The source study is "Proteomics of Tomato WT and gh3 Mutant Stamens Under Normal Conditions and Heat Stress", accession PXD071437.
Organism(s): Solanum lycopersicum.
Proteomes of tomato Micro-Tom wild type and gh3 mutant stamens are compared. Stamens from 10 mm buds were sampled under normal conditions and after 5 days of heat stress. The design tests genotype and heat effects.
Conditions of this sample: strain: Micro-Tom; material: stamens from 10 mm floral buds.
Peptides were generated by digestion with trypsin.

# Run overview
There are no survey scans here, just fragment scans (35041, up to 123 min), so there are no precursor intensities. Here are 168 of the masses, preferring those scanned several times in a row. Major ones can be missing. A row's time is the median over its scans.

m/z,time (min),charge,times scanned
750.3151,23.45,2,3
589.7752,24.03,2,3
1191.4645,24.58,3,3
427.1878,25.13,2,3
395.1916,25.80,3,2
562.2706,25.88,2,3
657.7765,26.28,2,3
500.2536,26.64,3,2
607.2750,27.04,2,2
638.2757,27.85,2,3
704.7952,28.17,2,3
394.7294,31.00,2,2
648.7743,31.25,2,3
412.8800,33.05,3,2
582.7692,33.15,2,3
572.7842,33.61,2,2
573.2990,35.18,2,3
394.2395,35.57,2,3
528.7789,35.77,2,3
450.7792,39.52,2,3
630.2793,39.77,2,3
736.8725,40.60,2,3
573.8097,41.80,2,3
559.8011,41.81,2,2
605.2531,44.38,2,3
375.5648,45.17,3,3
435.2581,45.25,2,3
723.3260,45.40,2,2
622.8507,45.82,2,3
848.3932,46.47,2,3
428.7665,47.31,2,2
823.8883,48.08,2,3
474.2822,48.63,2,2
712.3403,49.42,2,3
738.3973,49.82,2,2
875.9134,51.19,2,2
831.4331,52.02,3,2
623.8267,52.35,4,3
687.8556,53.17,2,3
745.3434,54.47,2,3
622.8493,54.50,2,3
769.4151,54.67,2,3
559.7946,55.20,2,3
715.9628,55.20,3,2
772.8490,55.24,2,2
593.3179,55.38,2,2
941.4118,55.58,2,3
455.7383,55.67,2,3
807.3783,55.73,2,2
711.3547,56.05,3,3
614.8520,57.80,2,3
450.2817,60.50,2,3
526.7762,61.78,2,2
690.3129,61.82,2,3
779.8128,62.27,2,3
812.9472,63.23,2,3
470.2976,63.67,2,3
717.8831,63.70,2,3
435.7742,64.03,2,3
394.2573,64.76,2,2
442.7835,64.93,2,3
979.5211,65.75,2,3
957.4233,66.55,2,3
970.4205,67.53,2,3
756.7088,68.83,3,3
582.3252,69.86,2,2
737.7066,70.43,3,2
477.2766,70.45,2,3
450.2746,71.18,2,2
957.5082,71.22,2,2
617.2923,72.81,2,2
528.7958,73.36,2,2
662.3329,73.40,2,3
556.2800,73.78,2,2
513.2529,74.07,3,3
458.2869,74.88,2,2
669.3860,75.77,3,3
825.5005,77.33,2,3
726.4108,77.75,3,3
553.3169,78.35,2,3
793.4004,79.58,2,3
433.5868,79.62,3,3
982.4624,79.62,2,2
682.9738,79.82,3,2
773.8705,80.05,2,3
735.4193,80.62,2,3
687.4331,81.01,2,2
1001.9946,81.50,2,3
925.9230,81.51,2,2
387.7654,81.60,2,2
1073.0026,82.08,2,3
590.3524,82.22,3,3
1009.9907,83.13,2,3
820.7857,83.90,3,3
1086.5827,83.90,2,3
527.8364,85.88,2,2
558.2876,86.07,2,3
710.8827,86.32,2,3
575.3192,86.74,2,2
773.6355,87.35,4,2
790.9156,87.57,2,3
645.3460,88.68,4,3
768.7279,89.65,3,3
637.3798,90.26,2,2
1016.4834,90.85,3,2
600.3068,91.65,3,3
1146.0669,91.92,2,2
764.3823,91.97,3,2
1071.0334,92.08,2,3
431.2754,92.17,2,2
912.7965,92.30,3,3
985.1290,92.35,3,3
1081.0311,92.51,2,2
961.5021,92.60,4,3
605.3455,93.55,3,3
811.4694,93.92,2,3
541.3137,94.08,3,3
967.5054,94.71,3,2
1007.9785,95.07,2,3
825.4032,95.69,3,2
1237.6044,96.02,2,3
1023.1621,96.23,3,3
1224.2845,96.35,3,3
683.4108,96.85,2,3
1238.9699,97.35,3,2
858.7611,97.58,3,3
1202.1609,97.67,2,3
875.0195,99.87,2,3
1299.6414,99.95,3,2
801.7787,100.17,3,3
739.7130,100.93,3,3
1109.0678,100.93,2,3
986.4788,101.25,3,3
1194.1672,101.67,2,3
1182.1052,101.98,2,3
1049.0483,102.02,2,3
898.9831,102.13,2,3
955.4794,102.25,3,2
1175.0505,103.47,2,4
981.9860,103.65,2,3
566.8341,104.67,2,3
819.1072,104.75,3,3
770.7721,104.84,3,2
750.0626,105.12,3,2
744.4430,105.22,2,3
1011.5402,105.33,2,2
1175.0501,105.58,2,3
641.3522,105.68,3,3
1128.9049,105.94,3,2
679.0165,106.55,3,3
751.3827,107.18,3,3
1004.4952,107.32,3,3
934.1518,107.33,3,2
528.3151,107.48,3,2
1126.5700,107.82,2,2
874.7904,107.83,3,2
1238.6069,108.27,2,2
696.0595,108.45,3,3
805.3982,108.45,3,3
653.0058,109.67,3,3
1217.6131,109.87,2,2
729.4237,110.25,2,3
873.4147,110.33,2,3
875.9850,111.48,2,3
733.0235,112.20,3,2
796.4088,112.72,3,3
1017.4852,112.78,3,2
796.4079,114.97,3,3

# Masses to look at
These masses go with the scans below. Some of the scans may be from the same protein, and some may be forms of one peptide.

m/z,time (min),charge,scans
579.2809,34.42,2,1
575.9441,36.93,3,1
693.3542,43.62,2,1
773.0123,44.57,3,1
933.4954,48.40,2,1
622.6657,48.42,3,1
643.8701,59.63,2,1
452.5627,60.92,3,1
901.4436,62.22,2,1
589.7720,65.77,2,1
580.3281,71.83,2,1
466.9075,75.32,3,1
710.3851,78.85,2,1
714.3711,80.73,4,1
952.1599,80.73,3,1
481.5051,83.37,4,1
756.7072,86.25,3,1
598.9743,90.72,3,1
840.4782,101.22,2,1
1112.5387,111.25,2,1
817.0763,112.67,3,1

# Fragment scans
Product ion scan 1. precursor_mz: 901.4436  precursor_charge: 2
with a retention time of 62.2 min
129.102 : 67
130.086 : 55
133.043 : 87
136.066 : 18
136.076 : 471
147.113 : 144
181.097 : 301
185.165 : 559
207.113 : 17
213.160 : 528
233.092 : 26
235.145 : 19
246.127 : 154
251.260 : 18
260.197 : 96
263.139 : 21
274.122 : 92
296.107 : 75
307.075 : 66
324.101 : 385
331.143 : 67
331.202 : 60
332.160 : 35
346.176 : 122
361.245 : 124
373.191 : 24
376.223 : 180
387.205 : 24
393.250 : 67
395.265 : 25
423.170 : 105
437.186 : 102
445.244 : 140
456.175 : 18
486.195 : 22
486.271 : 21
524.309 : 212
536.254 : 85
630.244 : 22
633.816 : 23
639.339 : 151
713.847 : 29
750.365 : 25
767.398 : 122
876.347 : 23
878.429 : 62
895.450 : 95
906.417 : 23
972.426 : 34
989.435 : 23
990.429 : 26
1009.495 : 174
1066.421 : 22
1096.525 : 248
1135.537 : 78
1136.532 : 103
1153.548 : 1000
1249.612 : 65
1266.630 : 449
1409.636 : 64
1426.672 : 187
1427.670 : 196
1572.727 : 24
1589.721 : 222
Interpreted peaks: y_1 +K = 147.113 | y_2 +L = 260.197 | y_3 +T = 361.245 | y_4 +Y = 524.309 | y_5 +D = 639.339 | y_6 +Q = 767.398 | y_7 +Q = 895.450 | y_8 +N = 1009.495 | y_9 +S = 1096.525 | y_10 +G = 1153.548 | y_11 +L = 1266.630 | y_11^2 = 633.816 | y_12 +C(+57.02) = 1426.672 | y_13 +Y = 1589.721 | b_2 +IV = 213.160 | b_3 +Y = 376.223 | b_4 +C(+57.02) = 536.254 | y_1-H2O = 129.102 | y_1-NH3 = 130.086 | y_6-NH3 = 750.365 | y_7-NH3 = 878.429 | y_10-H2O = 1135.537 | y_10-NH3 = 1136.532 | y_11-NH3 = 1249.612 | y_12-NH3 = 1409.636 | a_2 = 185.165 | internal-VY-CO = 235.145 | internal-C(+57.02)L-CO = 246.127 | internal-VY = 263.139 | internal-C(+57.02)L = 274.122 | internal-YC(+57.02)-CO = 296.107 | internal-YC(+57.02) = 324.101 | internal-C(+57.02)LG = 331.143 | internal-VYC(+57.02) = 423.170 | internal-YC(+57.02)L = 437.186 | internal-NQQD = 486.195 | immonium C(cam) = 133.043 | immonium Y = 136.076 | y_12 13C = 1427.670
Rank 1: IVYC(+57.02)LGSNQQDYTLK 99%

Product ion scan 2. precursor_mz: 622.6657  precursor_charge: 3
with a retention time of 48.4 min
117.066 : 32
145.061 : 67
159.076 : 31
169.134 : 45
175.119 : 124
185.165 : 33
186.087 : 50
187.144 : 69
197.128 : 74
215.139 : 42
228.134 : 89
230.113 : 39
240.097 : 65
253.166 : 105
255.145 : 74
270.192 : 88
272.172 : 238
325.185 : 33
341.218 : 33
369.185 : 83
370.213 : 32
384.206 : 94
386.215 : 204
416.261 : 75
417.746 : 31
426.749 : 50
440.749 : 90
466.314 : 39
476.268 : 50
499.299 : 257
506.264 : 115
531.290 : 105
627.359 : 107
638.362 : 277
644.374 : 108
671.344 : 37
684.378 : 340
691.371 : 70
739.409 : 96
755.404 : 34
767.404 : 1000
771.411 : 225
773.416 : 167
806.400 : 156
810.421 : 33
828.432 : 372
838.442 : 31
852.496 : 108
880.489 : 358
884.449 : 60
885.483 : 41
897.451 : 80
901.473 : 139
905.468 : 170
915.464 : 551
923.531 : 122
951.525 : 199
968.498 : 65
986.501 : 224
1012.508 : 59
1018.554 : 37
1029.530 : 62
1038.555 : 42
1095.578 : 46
Interpreted peaks: y_1 +R = 175.119 | y_2 +P = 272.172 | y_3 +N = 386.215 | y_4 +I = 499.299 | y_5 +Q = 627.359 | y_6 +G = 684.378 | y_7 +S = 771.411 | y_8 +G = 828.432 | y_9 +S = 915.464 | y_10 +A = 986.501 | b_2 +IR = 270.192 | b_4 +PV = 466.314 | b_6 +GD = 638.362 | b_7 +E = 767.404 | b_7^2 = 384.206 | b_8 +L = 880.489 | b_8^2 = 440.749 | b_9 +A = 951.525 | b_9^2 = 476.268 | b_10 +S = 1038.555 | b_11 +G = 1095.578 | y_2-NH3 = 255.145 | y_3-NH3 = 369.185 | y_8-H2O = 810.421 | y_9-H2O = 897.451 | y_10-H2O = 968.498 | b_2-NH3 = 253.166 | a_7 = 739.409 | a_8 = 852.496 | a_9 = 923.531 | internal-SG-CO = 117.066 | internal-SG = 145.061 | internal-AS = 159.076 | internal-PV-CO = 169.134 | internal-GQ = 186.087 | internal-PV = 197.128 | internal-IN = 228.134 | internal-INP = 325.185
Rank 1: IRPVGDELASGSGQINPR 99%

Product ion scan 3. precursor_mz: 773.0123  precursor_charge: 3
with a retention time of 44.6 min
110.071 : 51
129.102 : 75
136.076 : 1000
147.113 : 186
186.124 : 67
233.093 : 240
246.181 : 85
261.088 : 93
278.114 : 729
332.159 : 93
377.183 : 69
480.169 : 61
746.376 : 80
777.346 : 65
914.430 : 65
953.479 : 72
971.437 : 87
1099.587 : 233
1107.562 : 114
Interpreted peaks: y_1 +K = 147.113 | y_2 +V = 246.181 | y_11 = 1099.587 | b_2 +YN = 278.114 | b_3 +V = 377.183 | y_1-H2O = 129.102 | b_2-NH3 = 261.088 | immonium H = 110.071 | immonium Y = 136.076
Rank 1: YNVDSGTSM(+15.99)SC(+57.02)PHAAAATAYVK 60%; or other 40%

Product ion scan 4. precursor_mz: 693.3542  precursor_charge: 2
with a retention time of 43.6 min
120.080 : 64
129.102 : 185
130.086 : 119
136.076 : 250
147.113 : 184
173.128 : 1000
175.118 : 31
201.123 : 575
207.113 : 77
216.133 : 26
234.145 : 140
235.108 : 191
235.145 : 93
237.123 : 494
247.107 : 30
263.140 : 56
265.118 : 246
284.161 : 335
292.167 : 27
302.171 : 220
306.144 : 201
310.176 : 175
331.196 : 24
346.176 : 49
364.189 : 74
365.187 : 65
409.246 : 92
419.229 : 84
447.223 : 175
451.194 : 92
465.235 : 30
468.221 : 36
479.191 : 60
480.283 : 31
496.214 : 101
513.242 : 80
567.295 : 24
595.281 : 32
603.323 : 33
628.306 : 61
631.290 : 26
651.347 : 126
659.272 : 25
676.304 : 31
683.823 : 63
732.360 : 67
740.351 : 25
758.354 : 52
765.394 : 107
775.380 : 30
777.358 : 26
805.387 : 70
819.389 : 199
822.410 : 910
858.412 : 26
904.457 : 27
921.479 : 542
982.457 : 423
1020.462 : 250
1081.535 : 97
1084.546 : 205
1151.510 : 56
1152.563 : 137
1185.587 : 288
Interpreted peaks: y_1 +K = 147.113 | y_2 +Y = 310.176 | y_3 +V = 409.246 | y_4 +A = 480.283 | y_6 +GN = 651.347 | y_7 +N = 765.394 | y_8 +G = 822.410 | y_9 +V = 921.479 | y_10 +Y = 1084.546 | y_11 +T = 1185.587 | b_2 +TV = 201.123 | b_3 +T = 302.171 | b_4 +Y = 465.235 | y_1-H2O = 129.102 | y_1-NH3 = 130.086 | y_2-H2O = 292.167 | y_8-NH3 = 805.387 | y_9-NH3 = 904.457 | b_3-H2O = 284.161 | b_4-H2O = 447.223 | a_2 = 173.128 | internal-YV-CO = 235.145 | internal-TY-CO = 237.123 | internal-TY-H2O = 247.107 | internal-YV = 263.140 | internal-TY = 265.118 | internal-VTY-H2O = 346.176 | internal-VTY = 364.189 | immonium Y = 136.076
Rank 1: TVTYVGNGNAVYK 99%
Probably co-isolated: YAAVYSEVQNSR, charge 2, m/z 693.84; its peaks: y_1 = 175.118 | b_2 = 235.108 | b_3 = 306.144 | y_5 = 603.323 | y_6 = 732.360 | y_8 = 982.457 | y_9 = 1081.535 | y_10 = 1152.563

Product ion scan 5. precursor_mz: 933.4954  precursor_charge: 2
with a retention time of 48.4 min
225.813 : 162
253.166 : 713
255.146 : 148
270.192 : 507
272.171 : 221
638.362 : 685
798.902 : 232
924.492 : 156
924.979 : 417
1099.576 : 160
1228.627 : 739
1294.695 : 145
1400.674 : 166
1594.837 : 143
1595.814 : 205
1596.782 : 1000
Same neutral mass as scan 2, at another charge and at about the same time. Recurring here: that scan's b_2, b_6 and y_2.
Interpreted peaks: y_2 +PR = 272.171 | y_11 = 1099.576 | y_12 +E = 1228.627 | y_14 +GD = 1400.674 | y_16 +PV = 1596.782 | y_16^2 = 798.902 | b_2 +IR = 270.192 | b_6 = 638.362 | y_2-NH3 = 255.146 | b_2-NH3 = 253.166 | prec-H2O^2 = 924.492 | prec-NH3^2 = 924.979
Rank 1: IRPVGDELASGSGQINPR 90%

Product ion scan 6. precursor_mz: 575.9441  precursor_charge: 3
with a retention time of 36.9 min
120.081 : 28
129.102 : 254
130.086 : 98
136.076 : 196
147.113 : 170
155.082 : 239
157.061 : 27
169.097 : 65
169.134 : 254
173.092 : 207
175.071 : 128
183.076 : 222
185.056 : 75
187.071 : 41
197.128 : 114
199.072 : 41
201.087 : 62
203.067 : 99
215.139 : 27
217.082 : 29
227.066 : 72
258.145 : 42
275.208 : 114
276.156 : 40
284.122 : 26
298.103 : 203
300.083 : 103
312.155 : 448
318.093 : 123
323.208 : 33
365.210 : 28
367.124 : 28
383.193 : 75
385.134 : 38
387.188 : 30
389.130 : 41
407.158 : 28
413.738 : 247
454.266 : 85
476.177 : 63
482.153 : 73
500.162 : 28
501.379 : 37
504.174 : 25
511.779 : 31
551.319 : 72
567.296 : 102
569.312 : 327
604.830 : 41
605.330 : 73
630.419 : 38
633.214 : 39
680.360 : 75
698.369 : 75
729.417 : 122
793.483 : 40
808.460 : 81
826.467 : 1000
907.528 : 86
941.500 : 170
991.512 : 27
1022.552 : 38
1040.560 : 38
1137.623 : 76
Interpreted peaks: no assignments
Rank 1: unknown

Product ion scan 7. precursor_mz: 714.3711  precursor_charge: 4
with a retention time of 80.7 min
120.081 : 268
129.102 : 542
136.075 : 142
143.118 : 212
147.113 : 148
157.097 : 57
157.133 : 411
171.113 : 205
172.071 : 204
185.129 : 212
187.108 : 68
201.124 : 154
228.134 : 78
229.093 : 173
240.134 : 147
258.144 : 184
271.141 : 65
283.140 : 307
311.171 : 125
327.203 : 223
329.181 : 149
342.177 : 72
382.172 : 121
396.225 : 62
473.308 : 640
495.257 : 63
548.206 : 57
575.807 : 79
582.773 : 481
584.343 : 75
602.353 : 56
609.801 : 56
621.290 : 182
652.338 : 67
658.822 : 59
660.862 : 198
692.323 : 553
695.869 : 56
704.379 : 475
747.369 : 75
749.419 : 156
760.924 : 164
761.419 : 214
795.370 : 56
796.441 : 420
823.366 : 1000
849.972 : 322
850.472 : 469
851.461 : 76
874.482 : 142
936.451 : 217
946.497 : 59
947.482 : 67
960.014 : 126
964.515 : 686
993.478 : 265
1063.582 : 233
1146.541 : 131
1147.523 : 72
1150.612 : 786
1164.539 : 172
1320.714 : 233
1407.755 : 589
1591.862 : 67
Interpreted peaks: y_1 +K = 147.113 | y_4 +PTK = 473.308 | y_5 +E = 602.353 | y_6 +F = 749.419 | y_7 +T = 850.472 | y_8 +N = 964.515 | y_9 +V = 1063.582 | y_10 +S = 1150.612 | y_10^2 = 575.807 | y_12 +GI = 1320.714 | y_12^2 = 660.862 | y_13 +S = 1407.755 | y_13^2 = 704.379 | y_14^2 +I = 760.924 | y_15 +A = 1591.862 | y_15^2 = 796.441 | y_17^2 +GV = 874.482 | y_19^2 +GN = 960.014 | b_5 = 621.290 | b_6 +A = 692.323 | b_7 +M = 823.366 | b_8 +L = 936.451 | b_9 +G = 993.478 | b_11 +NG = 1164.539 | b_11^2 = 582.773 | y_1-H2O = 129.102 | y_5-H2O = 584.343 | y_8-H2O = 946.497 | y_8-NH3 = 947.482 | y_13-NH3^2 = 695.869 | b_11-H2O = 1146.541 | b_11-NH3 = 1147.523 | b_13-H2O^2 = 658.822 | a_7 = 795.370 | internal-LG-CO = 143.118 | internal-GV = 157.097 | internal-AI-CO = 157.133 | internal-LG = 171.113 | internal-GN = 172.071 | internal-AI = 185.129 | internal-SV = 187.108 | internal-IS = 201.124 | internal-GVA = 228.134 | internal-GNG = 229.093 | internal-ISG-H2O = 240.134 | internal-ISG = 258.144 | internal-NGV = 271.141 | internal-PTK = 327.203 | internal-AISG = 329.181 | internal-LGNG = 342.177 | immonium F = 120.081 | y_14^2 13C = 761.419
Rank 1: KFETDAMLGNGVAISGISVNTFEPTKK 98%

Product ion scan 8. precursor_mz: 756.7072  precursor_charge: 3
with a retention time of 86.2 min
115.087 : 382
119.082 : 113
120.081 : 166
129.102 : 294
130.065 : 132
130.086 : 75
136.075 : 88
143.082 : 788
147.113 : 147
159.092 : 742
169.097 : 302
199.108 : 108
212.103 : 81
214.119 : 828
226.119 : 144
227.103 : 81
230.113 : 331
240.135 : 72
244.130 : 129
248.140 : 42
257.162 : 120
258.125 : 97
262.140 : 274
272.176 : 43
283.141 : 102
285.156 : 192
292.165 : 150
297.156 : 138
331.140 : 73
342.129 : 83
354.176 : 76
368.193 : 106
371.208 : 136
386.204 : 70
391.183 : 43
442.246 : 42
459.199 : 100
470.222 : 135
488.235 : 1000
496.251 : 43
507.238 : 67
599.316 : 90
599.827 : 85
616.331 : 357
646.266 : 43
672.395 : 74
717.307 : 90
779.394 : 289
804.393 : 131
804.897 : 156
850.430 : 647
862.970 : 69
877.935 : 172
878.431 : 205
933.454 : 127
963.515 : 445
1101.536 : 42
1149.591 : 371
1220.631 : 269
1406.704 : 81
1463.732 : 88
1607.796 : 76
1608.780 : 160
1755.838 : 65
Interpreted peaks: y_1 +K = 147.113 | y_2 +D = 262.140 | y_3 +E = 391.183 | y_4 +P = 488.235 | y_5 +K = 616.331 | y_6 +Y = 779.394 | y_7 +A = 850.430 | y_8 +L = 963.515 | y_9 +W = 1149.591 | y_10 +A = 1220.631 | y_11 +W = 1406.704 | y_12 +G = 1463.732 | y_14 +GS = 1607.796 | y_14^2 = 804.393 | y_15^2 +F = 877.935 | b_2 +AA = 143.082 | b_3 +A = 214.119 | b_4 +A = 285.156 | b_5 +T = 386.204 | y_1-H2O = 129.102 | y_1-NH3 = 130.086 | y_2-H2O = 244.130 | y_4-H2O = 470.222 | y_16-NH3^2 = 933.454 | b_5-H2O = 368.193 | b_6-H2O = 496.251 | a_2 = 115.087 | a_4 = 257.162 | internal-PE-CO = 199.108 | internal-TQ-H2O = 212.103 | internal-PE = 227.103 | internal-TQ = 230.113 | internal-WA = 258.125 | internal-YK = 292.165 | internal-SGW = 331.140 | internal-PED = 342.129 | internal-AWL = 371.208 | internal-AWLA = 442.246 | immonium F = 120.081 | immonium Y = 136.075 | immonium W = 159.092 | y_14^2 13C = 804.897 | y_15^2 13C = 878.431
Rank 1: AAAATQFGSGWAWLAYKPEDK 99%

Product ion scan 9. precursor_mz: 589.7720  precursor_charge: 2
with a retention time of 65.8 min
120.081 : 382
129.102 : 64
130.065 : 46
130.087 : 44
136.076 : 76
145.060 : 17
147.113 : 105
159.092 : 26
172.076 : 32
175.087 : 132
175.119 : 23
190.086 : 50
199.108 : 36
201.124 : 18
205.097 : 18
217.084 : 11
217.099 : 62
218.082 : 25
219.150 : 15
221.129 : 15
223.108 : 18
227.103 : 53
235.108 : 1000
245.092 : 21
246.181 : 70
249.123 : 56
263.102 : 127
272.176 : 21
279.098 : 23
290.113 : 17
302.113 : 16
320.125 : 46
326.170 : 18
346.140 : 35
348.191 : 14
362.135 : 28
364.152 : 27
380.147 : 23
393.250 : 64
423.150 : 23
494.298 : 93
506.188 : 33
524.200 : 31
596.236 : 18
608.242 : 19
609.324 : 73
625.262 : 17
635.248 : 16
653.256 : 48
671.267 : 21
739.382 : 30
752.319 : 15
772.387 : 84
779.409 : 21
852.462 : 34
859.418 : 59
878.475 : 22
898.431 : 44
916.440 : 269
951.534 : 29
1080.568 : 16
Interpreted peaks: y_1 +K = 147.113 | y_2 +V = 246.181 | y_3 +F = 393.250 | y_4 +T = 494.298 | y_5 +D = 609.324 | y_6 +Y = 772.387 | y_7 +S = 859.418 | y_8 +G = 916.440 | b_2 +DF = 263.102 | b_3 +G = 320.125 | y_1-H2O = 129.102 | y_1-NH3 = 130.087 | y_8-H2O = 898.431 | b_2-H2O = 245.092 | b_3-H2O = 302.113 | a_2 = 235.108 | internal-GS = 145.060 | internal-FG = 205.097 | internal-DT = 217.084 | internal-TF-CO = 221.129 | internal-TF = 249.123 | internal-YD = 279.098 | internal-DTF-H2O = 346.140 | internal-TFV = 348.191 | internal-YDT-H2O = 362.135 | internal-DTF = 364.152 | internal-YDT = 380.147 | internal-GSYD = 423.150 | immonium F = 120.081 | immonium Y = 136.076
Rank 1: DFGSYDTFVK 99%

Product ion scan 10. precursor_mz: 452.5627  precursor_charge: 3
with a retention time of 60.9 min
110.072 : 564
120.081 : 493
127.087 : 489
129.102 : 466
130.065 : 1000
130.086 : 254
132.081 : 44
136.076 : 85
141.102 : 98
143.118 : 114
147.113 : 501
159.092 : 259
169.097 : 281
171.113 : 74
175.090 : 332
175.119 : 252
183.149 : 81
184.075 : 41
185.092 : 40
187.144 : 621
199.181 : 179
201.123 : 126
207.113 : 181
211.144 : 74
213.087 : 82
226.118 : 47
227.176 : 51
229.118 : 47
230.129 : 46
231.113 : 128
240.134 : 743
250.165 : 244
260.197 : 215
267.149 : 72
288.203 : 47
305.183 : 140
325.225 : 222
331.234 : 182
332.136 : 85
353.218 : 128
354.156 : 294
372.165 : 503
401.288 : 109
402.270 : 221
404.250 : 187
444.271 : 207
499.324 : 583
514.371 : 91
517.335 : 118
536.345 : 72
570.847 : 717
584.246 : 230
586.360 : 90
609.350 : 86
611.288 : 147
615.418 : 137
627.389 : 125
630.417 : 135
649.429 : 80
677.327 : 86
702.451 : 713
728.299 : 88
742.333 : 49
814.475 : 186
Interpreted peaks: y_1 +K = 147.113 | y_2 +I = 260.197 | y_3 +A = 331.234 | y_4 +A = 402.270 | y_5 +P = 499.324 | y_5^2 = 250.165 | y_6 +S = 586.360 | b_3 +SFH = 372.165 | b_5 +PD = 584.246 | y_1-H2O = 129.102 | y_1-NH3 = 130.086 | b_3-H2O = 354.156 | a_2 = 207.113 | internal-PAA = 240.134 | internal-PAAI = 353.218 | immonium H = 110.072 | immonium F = 120.081 | immonium W = 159.092
Rank 1: SFHPDWSPAAIK 99%

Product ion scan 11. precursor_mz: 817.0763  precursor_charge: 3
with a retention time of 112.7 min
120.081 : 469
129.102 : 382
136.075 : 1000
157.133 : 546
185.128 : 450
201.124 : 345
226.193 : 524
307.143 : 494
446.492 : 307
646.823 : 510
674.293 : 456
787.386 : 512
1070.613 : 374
Interpreted peaks: y_2 +C(+57.02)K = 307.143 | y_5 +GYF = 674.293 | y_6 +I = 787.386 | b_2 +AI = 185.128 | y_1-H2O = 129.102 | a_2 = 157.133 | immonium F = 120.081 | immonium Y = 136.075
Rank 1: AINPGLIYDLDINSYIGYFC(+57.02)K 60%; or other 40%

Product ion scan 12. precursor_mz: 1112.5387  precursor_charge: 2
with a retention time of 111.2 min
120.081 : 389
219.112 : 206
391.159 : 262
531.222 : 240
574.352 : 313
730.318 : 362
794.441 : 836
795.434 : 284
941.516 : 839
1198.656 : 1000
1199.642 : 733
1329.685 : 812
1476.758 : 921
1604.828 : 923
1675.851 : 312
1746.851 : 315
Interpreted peaks: y_6 = 574.352 | y_8 +GY = 794.441 | y_9 +F = 941.516 | y_12 +GSI = 1198.656 | y_13 +M = 1329.685 | y_14 +F = 1476.758 | y_16 +GA = 1604.828 | y_17 +A = 1675.851 | b_2 +FA = 219.112 | b_4 +GD = 391.159 | b_6-H2O = 531.222 | b_9-H2O = 730.318 | immonium F = 120.081
Rank 1: FAGDSAAGAFMGSIFGYGSGLIK 90%

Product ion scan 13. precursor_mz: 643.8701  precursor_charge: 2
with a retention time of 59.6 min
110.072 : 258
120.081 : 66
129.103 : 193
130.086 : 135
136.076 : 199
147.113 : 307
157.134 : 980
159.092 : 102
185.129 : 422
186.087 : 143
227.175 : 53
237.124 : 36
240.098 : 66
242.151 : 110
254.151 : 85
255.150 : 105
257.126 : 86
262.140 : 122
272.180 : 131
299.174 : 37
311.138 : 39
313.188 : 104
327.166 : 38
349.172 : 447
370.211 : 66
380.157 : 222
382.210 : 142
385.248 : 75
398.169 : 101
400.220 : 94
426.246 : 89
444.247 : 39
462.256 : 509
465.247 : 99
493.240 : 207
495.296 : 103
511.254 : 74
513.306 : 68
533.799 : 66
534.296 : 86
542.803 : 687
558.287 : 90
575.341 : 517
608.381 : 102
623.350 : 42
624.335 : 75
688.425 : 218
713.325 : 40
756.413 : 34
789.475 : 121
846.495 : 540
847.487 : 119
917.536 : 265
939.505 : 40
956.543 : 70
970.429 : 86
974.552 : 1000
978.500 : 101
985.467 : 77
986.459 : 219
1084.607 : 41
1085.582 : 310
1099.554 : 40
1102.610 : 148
Interpreted peaks: y_1 +K = 147.113 | y_2 +D = 262.140 | y_3 +S = 349.172 | y_4 +L = 462.256 | y_5 +I = 575.341 | y_6 +I = 688.425 | y_7 +T = 789.475 | y_8 +G = 846.495 | y_9 +A = 917.536 | y_10 +G = 974.552 | y_11 +Q = 1102.610 | b_2 +AL = 185.129 | b_3 +Q = 313.188 | b_4 +G = 370.211 | y_1-H2O = 129.103 | y_1-NH3 = 130.086 | y_4-H2O = 444.247 | y_10-H2O = 956.543 | y_11-H2O = 1084.607 | y_11-NH3 = 1085.582 | y_11-H2O^2 = 542.803 | a_2 = 157.134 | internal-QG = 186.087 | internal-II = 227.175 | internal-LQ = 242.151 | internal-QGA = 257.126 | internal-LQG = 299.174 | internal-GTII = 385.248
Rank 1: ALQGAGTIILSDK 99%

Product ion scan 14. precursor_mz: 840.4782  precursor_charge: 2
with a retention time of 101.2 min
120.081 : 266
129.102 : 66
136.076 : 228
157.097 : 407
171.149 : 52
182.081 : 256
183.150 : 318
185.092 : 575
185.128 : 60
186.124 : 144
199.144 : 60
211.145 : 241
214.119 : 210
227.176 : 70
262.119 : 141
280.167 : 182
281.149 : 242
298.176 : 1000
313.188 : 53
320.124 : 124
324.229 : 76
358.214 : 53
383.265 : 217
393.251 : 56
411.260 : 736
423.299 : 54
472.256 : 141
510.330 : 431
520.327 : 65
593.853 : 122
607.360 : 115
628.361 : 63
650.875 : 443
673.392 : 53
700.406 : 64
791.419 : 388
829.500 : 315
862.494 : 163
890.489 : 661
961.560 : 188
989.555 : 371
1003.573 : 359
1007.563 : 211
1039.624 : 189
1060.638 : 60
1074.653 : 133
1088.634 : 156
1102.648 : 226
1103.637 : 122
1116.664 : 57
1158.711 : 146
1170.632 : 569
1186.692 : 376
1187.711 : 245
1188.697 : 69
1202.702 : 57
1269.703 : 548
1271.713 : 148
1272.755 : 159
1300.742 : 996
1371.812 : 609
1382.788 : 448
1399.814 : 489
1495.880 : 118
Interpreted peaks: y_1 +Y = 182.081 | y_2 +V = 281.149 | y_8 = 1007.563 | y_9 +Y = 1170.632 | y_10 +V = 1269.703 | y_11 +L = 1382.788 | y_12 +I = 1495.880 | b_2 +SP = 185.092 | b_3 +I = 298.176 | b_4 +L = 411.260 | b_5 +V = 510.330 | b_6 +Y = 673.392 | b_7 +R = 829.500 | b_9 +PL = 1039.624 | b_9^2 = 520.327 | b_10 +F = 1186.692 | b_10^2 = 593.853 | b_11 +N = 1300.742 | b_11^2 = 650.875 | b_12 +V = 1399.814 | b_12^2 = 700.406 | b_3-H2O = 280.167 | b_4-H2O = 393.251 | a_2 = 157.097 | a_4 = 383.265 | a_10 = 1158.711 | a_11 = 1272.755 | a_12 = 1371.812 | internal-VV-CO = 171.149 | internal-PI-CO = 183.150 | internal-NV-CO = 186.124 | internal-VV = 199.144 | internal-PI = 211.145 | internal-NV = 214.119 | internal-IL = 227.176 | internal-FN = 262.119 | internal-NVV = 313.188 | internal-PIL = 324.229 | internal-PLF = 358.214 | internal-PILV = 423.299 | internal-PLFN = 472.256 | immonium F = 120.081 | immonium Y = 136.076
Rank 1: SPILVYRPLFNVVY 99%

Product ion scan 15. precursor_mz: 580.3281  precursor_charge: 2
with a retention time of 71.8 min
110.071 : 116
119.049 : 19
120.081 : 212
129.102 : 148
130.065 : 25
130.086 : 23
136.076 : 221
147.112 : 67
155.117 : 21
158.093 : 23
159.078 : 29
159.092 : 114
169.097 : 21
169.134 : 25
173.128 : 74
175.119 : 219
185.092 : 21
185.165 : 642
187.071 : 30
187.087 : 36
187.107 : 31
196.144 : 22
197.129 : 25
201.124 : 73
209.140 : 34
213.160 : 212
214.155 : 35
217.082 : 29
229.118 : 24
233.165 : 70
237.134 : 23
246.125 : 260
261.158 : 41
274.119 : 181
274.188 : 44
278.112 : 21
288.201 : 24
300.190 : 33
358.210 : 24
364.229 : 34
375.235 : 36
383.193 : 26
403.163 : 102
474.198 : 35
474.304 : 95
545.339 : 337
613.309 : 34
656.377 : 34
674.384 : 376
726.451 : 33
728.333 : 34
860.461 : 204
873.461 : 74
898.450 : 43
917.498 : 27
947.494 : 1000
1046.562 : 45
Interpreted peaks: y_1 +R = 175.119 | y_2 +I = 288.201 | y_3 +S = 375.235 | y_4 +V = 474.304 | y_5 +A = 545.339 | y_6 +E = 674.384 | y_7 +W = 860.461 | y_8 +S = 947.494 | y_9 +V = 1046.562 | b_2 +LV = 213.160 | b_3 +S = 300.190 | y_1-NH3 = 158.093 | y_3-NH3 = 358.210 | y_6-H2O = 656.377 | a_2 = 185.165 | internal-VS-H2O = 169.097 | internal-SI-CO = 173.128 | internal-VS = 187.107 | internal-SI = 201.124 | internal-SW-CO = 246.125 | internal-SW = 274.119 | internal-SWE = 403.163 | internal-SWEA = 474.198 | immonium W = 159.092
Rank 1: LVSWEAVSIR 99%

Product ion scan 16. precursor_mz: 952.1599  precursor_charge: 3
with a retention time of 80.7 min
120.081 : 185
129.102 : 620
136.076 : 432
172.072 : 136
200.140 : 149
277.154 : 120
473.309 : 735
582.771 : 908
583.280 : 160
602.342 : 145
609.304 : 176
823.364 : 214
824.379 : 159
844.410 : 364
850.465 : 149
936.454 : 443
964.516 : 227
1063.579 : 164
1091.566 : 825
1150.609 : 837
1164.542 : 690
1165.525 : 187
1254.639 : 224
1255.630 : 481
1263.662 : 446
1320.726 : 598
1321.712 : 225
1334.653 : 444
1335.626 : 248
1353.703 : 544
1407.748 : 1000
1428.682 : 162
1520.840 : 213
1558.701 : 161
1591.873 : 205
Same neutral mass as scan 7, in a different charge state and at about the same time. The peaks in common include scan 7's y_5, y_7, y_8, y_9, y_10, y_12, y_13 and y_15.
Interpreted peaks: y_4 = 473.309 | y_5 +E = 602.342 | y_7 +TF = 850.465 | y_8 +N = 964.516 | y_9 +V = 1063.579 | y_10 +S = 1150.609 | y_12 +GI = 1320.726 | y_13 +S = 1407.748 | y_14 +I = 1520.840 | y_15 +A = 1591.873 | b_7 = 823.364 | b_8 +L = 936.454 | b_11 +GNG = 1164.542 | b_11^2 = 582.771 | b_13 +VA = 1334.653 | y_1-H2O = 129.102 | b_17-NH3^2 = 844.410 | internal-GN = 172.072 | immonium F = 120.081
Rank 1: KFETDAMLGNGVAISGISVNTFEPTKK 99%

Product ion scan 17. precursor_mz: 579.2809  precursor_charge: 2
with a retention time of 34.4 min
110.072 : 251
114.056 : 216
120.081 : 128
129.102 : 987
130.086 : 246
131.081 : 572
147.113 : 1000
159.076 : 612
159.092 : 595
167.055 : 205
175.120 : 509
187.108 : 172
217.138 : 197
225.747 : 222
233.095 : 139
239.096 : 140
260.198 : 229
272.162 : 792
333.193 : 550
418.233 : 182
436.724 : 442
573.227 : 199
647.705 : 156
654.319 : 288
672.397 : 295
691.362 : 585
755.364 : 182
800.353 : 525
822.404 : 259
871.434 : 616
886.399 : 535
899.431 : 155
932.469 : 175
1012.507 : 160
Interpreted peaks: y_1 +K = 147.113 | y_6 = 654.319 | y_7 +T = 755.364 | y_8 +M = 886.399 | b_2 +SA = 159.076 | b_3 +L = 272.162 | y_1-H2O = 129.102 | y_1-NH3 = 130.086 | y_4-CH4SO = 418.233 | y_7-CH4SO = 691.362 | y_8-CH4SO = 822.404 | a_2 = 131.081
Rank 1: SALMTTATSM(+15.99)K 95%

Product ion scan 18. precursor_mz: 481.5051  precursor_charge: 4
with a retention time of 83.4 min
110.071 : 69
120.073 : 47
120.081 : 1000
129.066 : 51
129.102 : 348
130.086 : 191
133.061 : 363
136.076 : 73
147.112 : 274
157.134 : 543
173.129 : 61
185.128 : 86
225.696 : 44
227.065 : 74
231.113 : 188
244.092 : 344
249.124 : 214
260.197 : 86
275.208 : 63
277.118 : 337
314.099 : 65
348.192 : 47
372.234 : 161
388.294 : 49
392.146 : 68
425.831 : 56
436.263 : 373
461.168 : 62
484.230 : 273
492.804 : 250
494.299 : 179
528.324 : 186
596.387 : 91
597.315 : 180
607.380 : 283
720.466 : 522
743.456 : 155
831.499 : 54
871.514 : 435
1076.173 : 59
Interpreted peaks: y_1 +K = 147.112 | y_2 +K = 275.208 | y_3 +L = 388.294 | y_5 +HA = 596.387 | y_6 +F = 743.456 | y_6^2 = 372.234 | y_8 +GA = 871.514 | y_8^2 = 436.263 | y_9^2 +I = 492.804 | y_10^2 +A = 528.324 | b_2 +EF = 277.118 | y_1-H2O = 129.102 | y_1-NH3 = 130.086 | a_2 = 249.124 | internal-GA = 129.066 | internal-IA-CO = 157.134 | internal-IA = 185.128 | internal-FED = 392.146 | immonium H = 110.071 | immonium F = 120.081
Rank 1: EFFEDSIAIGAFHALKK 99%

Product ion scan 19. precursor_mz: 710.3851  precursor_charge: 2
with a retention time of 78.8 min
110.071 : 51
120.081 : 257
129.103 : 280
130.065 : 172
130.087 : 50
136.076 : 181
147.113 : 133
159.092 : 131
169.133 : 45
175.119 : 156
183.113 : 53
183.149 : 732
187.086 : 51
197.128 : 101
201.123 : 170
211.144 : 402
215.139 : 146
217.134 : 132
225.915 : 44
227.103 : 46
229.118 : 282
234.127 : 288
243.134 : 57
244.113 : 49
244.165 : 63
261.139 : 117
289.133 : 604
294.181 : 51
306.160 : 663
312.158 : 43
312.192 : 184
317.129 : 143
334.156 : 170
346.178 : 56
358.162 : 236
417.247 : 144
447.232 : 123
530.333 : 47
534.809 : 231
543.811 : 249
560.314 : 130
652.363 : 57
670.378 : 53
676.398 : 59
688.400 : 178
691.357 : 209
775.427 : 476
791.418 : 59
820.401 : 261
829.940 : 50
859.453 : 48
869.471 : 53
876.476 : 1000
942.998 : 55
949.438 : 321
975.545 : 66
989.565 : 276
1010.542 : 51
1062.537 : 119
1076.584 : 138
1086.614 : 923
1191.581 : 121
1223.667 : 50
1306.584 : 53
Interpreted peaks: y_1 +K = 147.113 | y_4 +AQA = 417.247 | y_5 +L = 530.333 | y_7 +GT = 688.400 | y_8 +S = 775.427 | y_9 +T = 876.476 | y_10 +L = 989.565 | y_11 +P = 1086.614 | y_11^2 = 543.811 | b_2 +WF = 334.156 | y_1-H2O = 129.103 | y_1-NH3 = 130.087 | y_2-NH3 = 201.123 | y_7-H2O = 670.378 | y_9-NH3 = 859.453 | y_11-H2O^2 = 534.809 | a_2 = 306.160 | internal-PL-CO = 183.149 | internal-LT-H2O = 197.128 | internal-PL = 211.144 | internal-LT = 215.139 | internal-PLT-H2O = 294.181 | internal-PLT = 312.192 | immonium F = 120.081 | immonium W = 159.092
Rank 1: WFPLTSGTLAQAK 99%

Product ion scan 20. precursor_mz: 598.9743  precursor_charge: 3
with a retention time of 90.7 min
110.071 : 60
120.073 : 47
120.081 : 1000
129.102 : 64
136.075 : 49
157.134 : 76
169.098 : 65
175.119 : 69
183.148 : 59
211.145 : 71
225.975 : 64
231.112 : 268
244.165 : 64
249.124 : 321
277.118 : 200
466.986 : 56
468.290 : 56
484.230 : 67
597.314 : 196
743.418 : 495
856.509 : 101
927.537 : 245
Compared with scan 18, this peptide measures about 128.09 Da lighter. The peaks in common include scan 18's b_2. Shifted by that mass: scan 18's y_5 to 468.290 (y_4 here), y_8 to 743.418 (y_7 here).
Interpreted peaks: y_4 = 468.290 | y_7 +GAF = 743.418 | y_8 +I = 856.509 | y_9 +A = 927.537 | b_2 +EF = 277.118 | y_1-H2O = 129.102 | a_2 = 249.124 | immonium H = 110.071 | immonium F = 120.081
Rank 1: EFFEDSIAIGAFHALK 90%

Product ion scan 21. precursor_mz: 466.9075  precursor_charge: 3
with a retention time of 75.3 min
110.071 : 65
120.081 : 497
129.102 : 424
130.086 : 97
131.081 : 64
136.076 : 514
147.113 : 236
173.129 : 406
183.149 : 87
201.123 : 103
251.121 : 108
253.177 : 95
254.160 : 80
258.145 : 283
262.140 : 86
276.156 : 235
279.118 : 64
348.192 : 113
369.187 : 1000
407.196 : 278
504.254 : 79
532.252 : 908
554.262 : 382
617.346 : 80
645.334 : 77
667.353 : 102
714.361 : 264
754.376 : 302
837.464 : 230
Interpreted peaks: y_1 +K = 147.113 | y_2 +E = 276.156 | y_3 +M = 407.196 | y_4 +F = 554.262 | y_5 +I = 667.353 | y_6 +S = 754.376 | b_2 +RP = 254.160 | b_3 +D = 369.187 | b_4 +Y = 532.252 | b_5 +I = 645.334 | y_1-H2O = 129.102 | y_1-NH3 = 130.086 | y_2-H2O = 258.145 | b_6-H2O = 714.361 | a_4 = 504.254 | internal-IS-CO = 173.129 | internal-IS = 201.123 | internal-FM-CO = 251.121 | internal-FM = 279.118 | internal-SIF = 348.192 | immonium F = 120.081 | immonium Y = 136.076
Rank 1: RPDYISIFMEK 99%

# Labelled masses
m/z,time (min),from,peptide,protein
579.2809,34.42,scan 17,SALMTTATSM(+15.99)K,Uncharacterized protein (A0A3Q7HZF2)
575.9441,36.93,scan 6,unknown,-
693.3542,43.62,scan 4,TVTYVGNGNAVYK,Uncharacterized protein (A0A3Q7HZF2)
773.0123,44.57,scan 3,YNVDSGTSM(+15.99)SC(+57.02)PHAAAATAYVK (uncertain),"Uncharacterized protein (A0A3Q7HZF2), if the peptide is right"
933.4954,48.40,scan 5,IRPVGDELASGSGQINPR,Uncharacterized protein (A0A3Q7HZF2)
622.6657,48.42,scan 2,IRPVGDELASGSGQINPR,Uncharacterized protein (A0A3Q7HZF2)
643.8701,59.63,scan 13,ALQGAGTIILSDK,Uncharacterized protein (A0A3Q7HZF2)
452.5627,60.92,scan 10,SFHPDWSPAAIK,Uncharacterized protein (A0A3Q7HZF2)
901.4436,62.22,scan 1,IVYC(+57.02)LGSNQQDYTLK,Uncharacterized protein (A0A3Q7HZF2)
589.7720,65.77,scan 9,DFGSYDTFVK,FESOD
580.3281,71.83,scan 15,LVSWEAVSIR,FESOD
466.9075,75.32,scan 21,RPDYISIFMEK,FESOD
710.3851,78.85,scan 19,WFPLTSGTLAQAK,Uncharacterized protein (A0A3Q7HZF2)
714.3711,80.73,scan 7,KFETDAMLGNGVAISGISVNTFEPTKK,Uncharacterized protein (A0A3Q7HZF2)
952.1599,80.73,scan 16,KFETDAMLGNGVAISGISVNTFEPTKK,Uncharacterized protein (A0A3Q7HZF2)
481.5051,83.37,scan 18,EFFEDSIAIGAFHALKK,Uncharacterized protein (A0A3Q7HZF2)
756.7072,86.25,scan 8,AAAATQFGSGWAWLAYKPEDK,FESOD
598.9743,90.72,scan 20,EFFEDSIAIGAFHALK,Uncharacterized protein (A0A3Q7HZF2)
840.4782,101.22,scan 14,SPILVYRPLFNVVY,Uncharacterized protein (A0A3Q7HZF2)
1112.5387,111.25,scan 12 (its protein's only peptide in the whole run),FAGDSAAGAFMGSIFGYGSGLIK,Uncharacterized protein (A0A3Q7HFU6) (rests on one peptide)
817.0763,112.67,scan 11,AINPGLIYDLDINSYIGYFC(+57.02)K (uncertain),"Uncharacterized protein (A0A3Q7HZF2), if the peptide is right"

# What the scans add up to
- Scans 1, 2, 4, 5, 7, 10, 13, 14, 16, 17, 18, 19 and 20: 11 peptides of Uncharacterized protein (A0A3Q7HZF2). These scans cover residues 185-201, 237-276, 301-328, 450-490, 567-579 and 639-652 of its 652 residues. Scans 3 and 11 may belong here too.
- Scans 8, 9, 15 and 21: 4 peptides of Superoxide dismutase (FESOD, Q6X1D0). These scans cover residues 151-160, 164-184 and 223-243 of its 249 residues.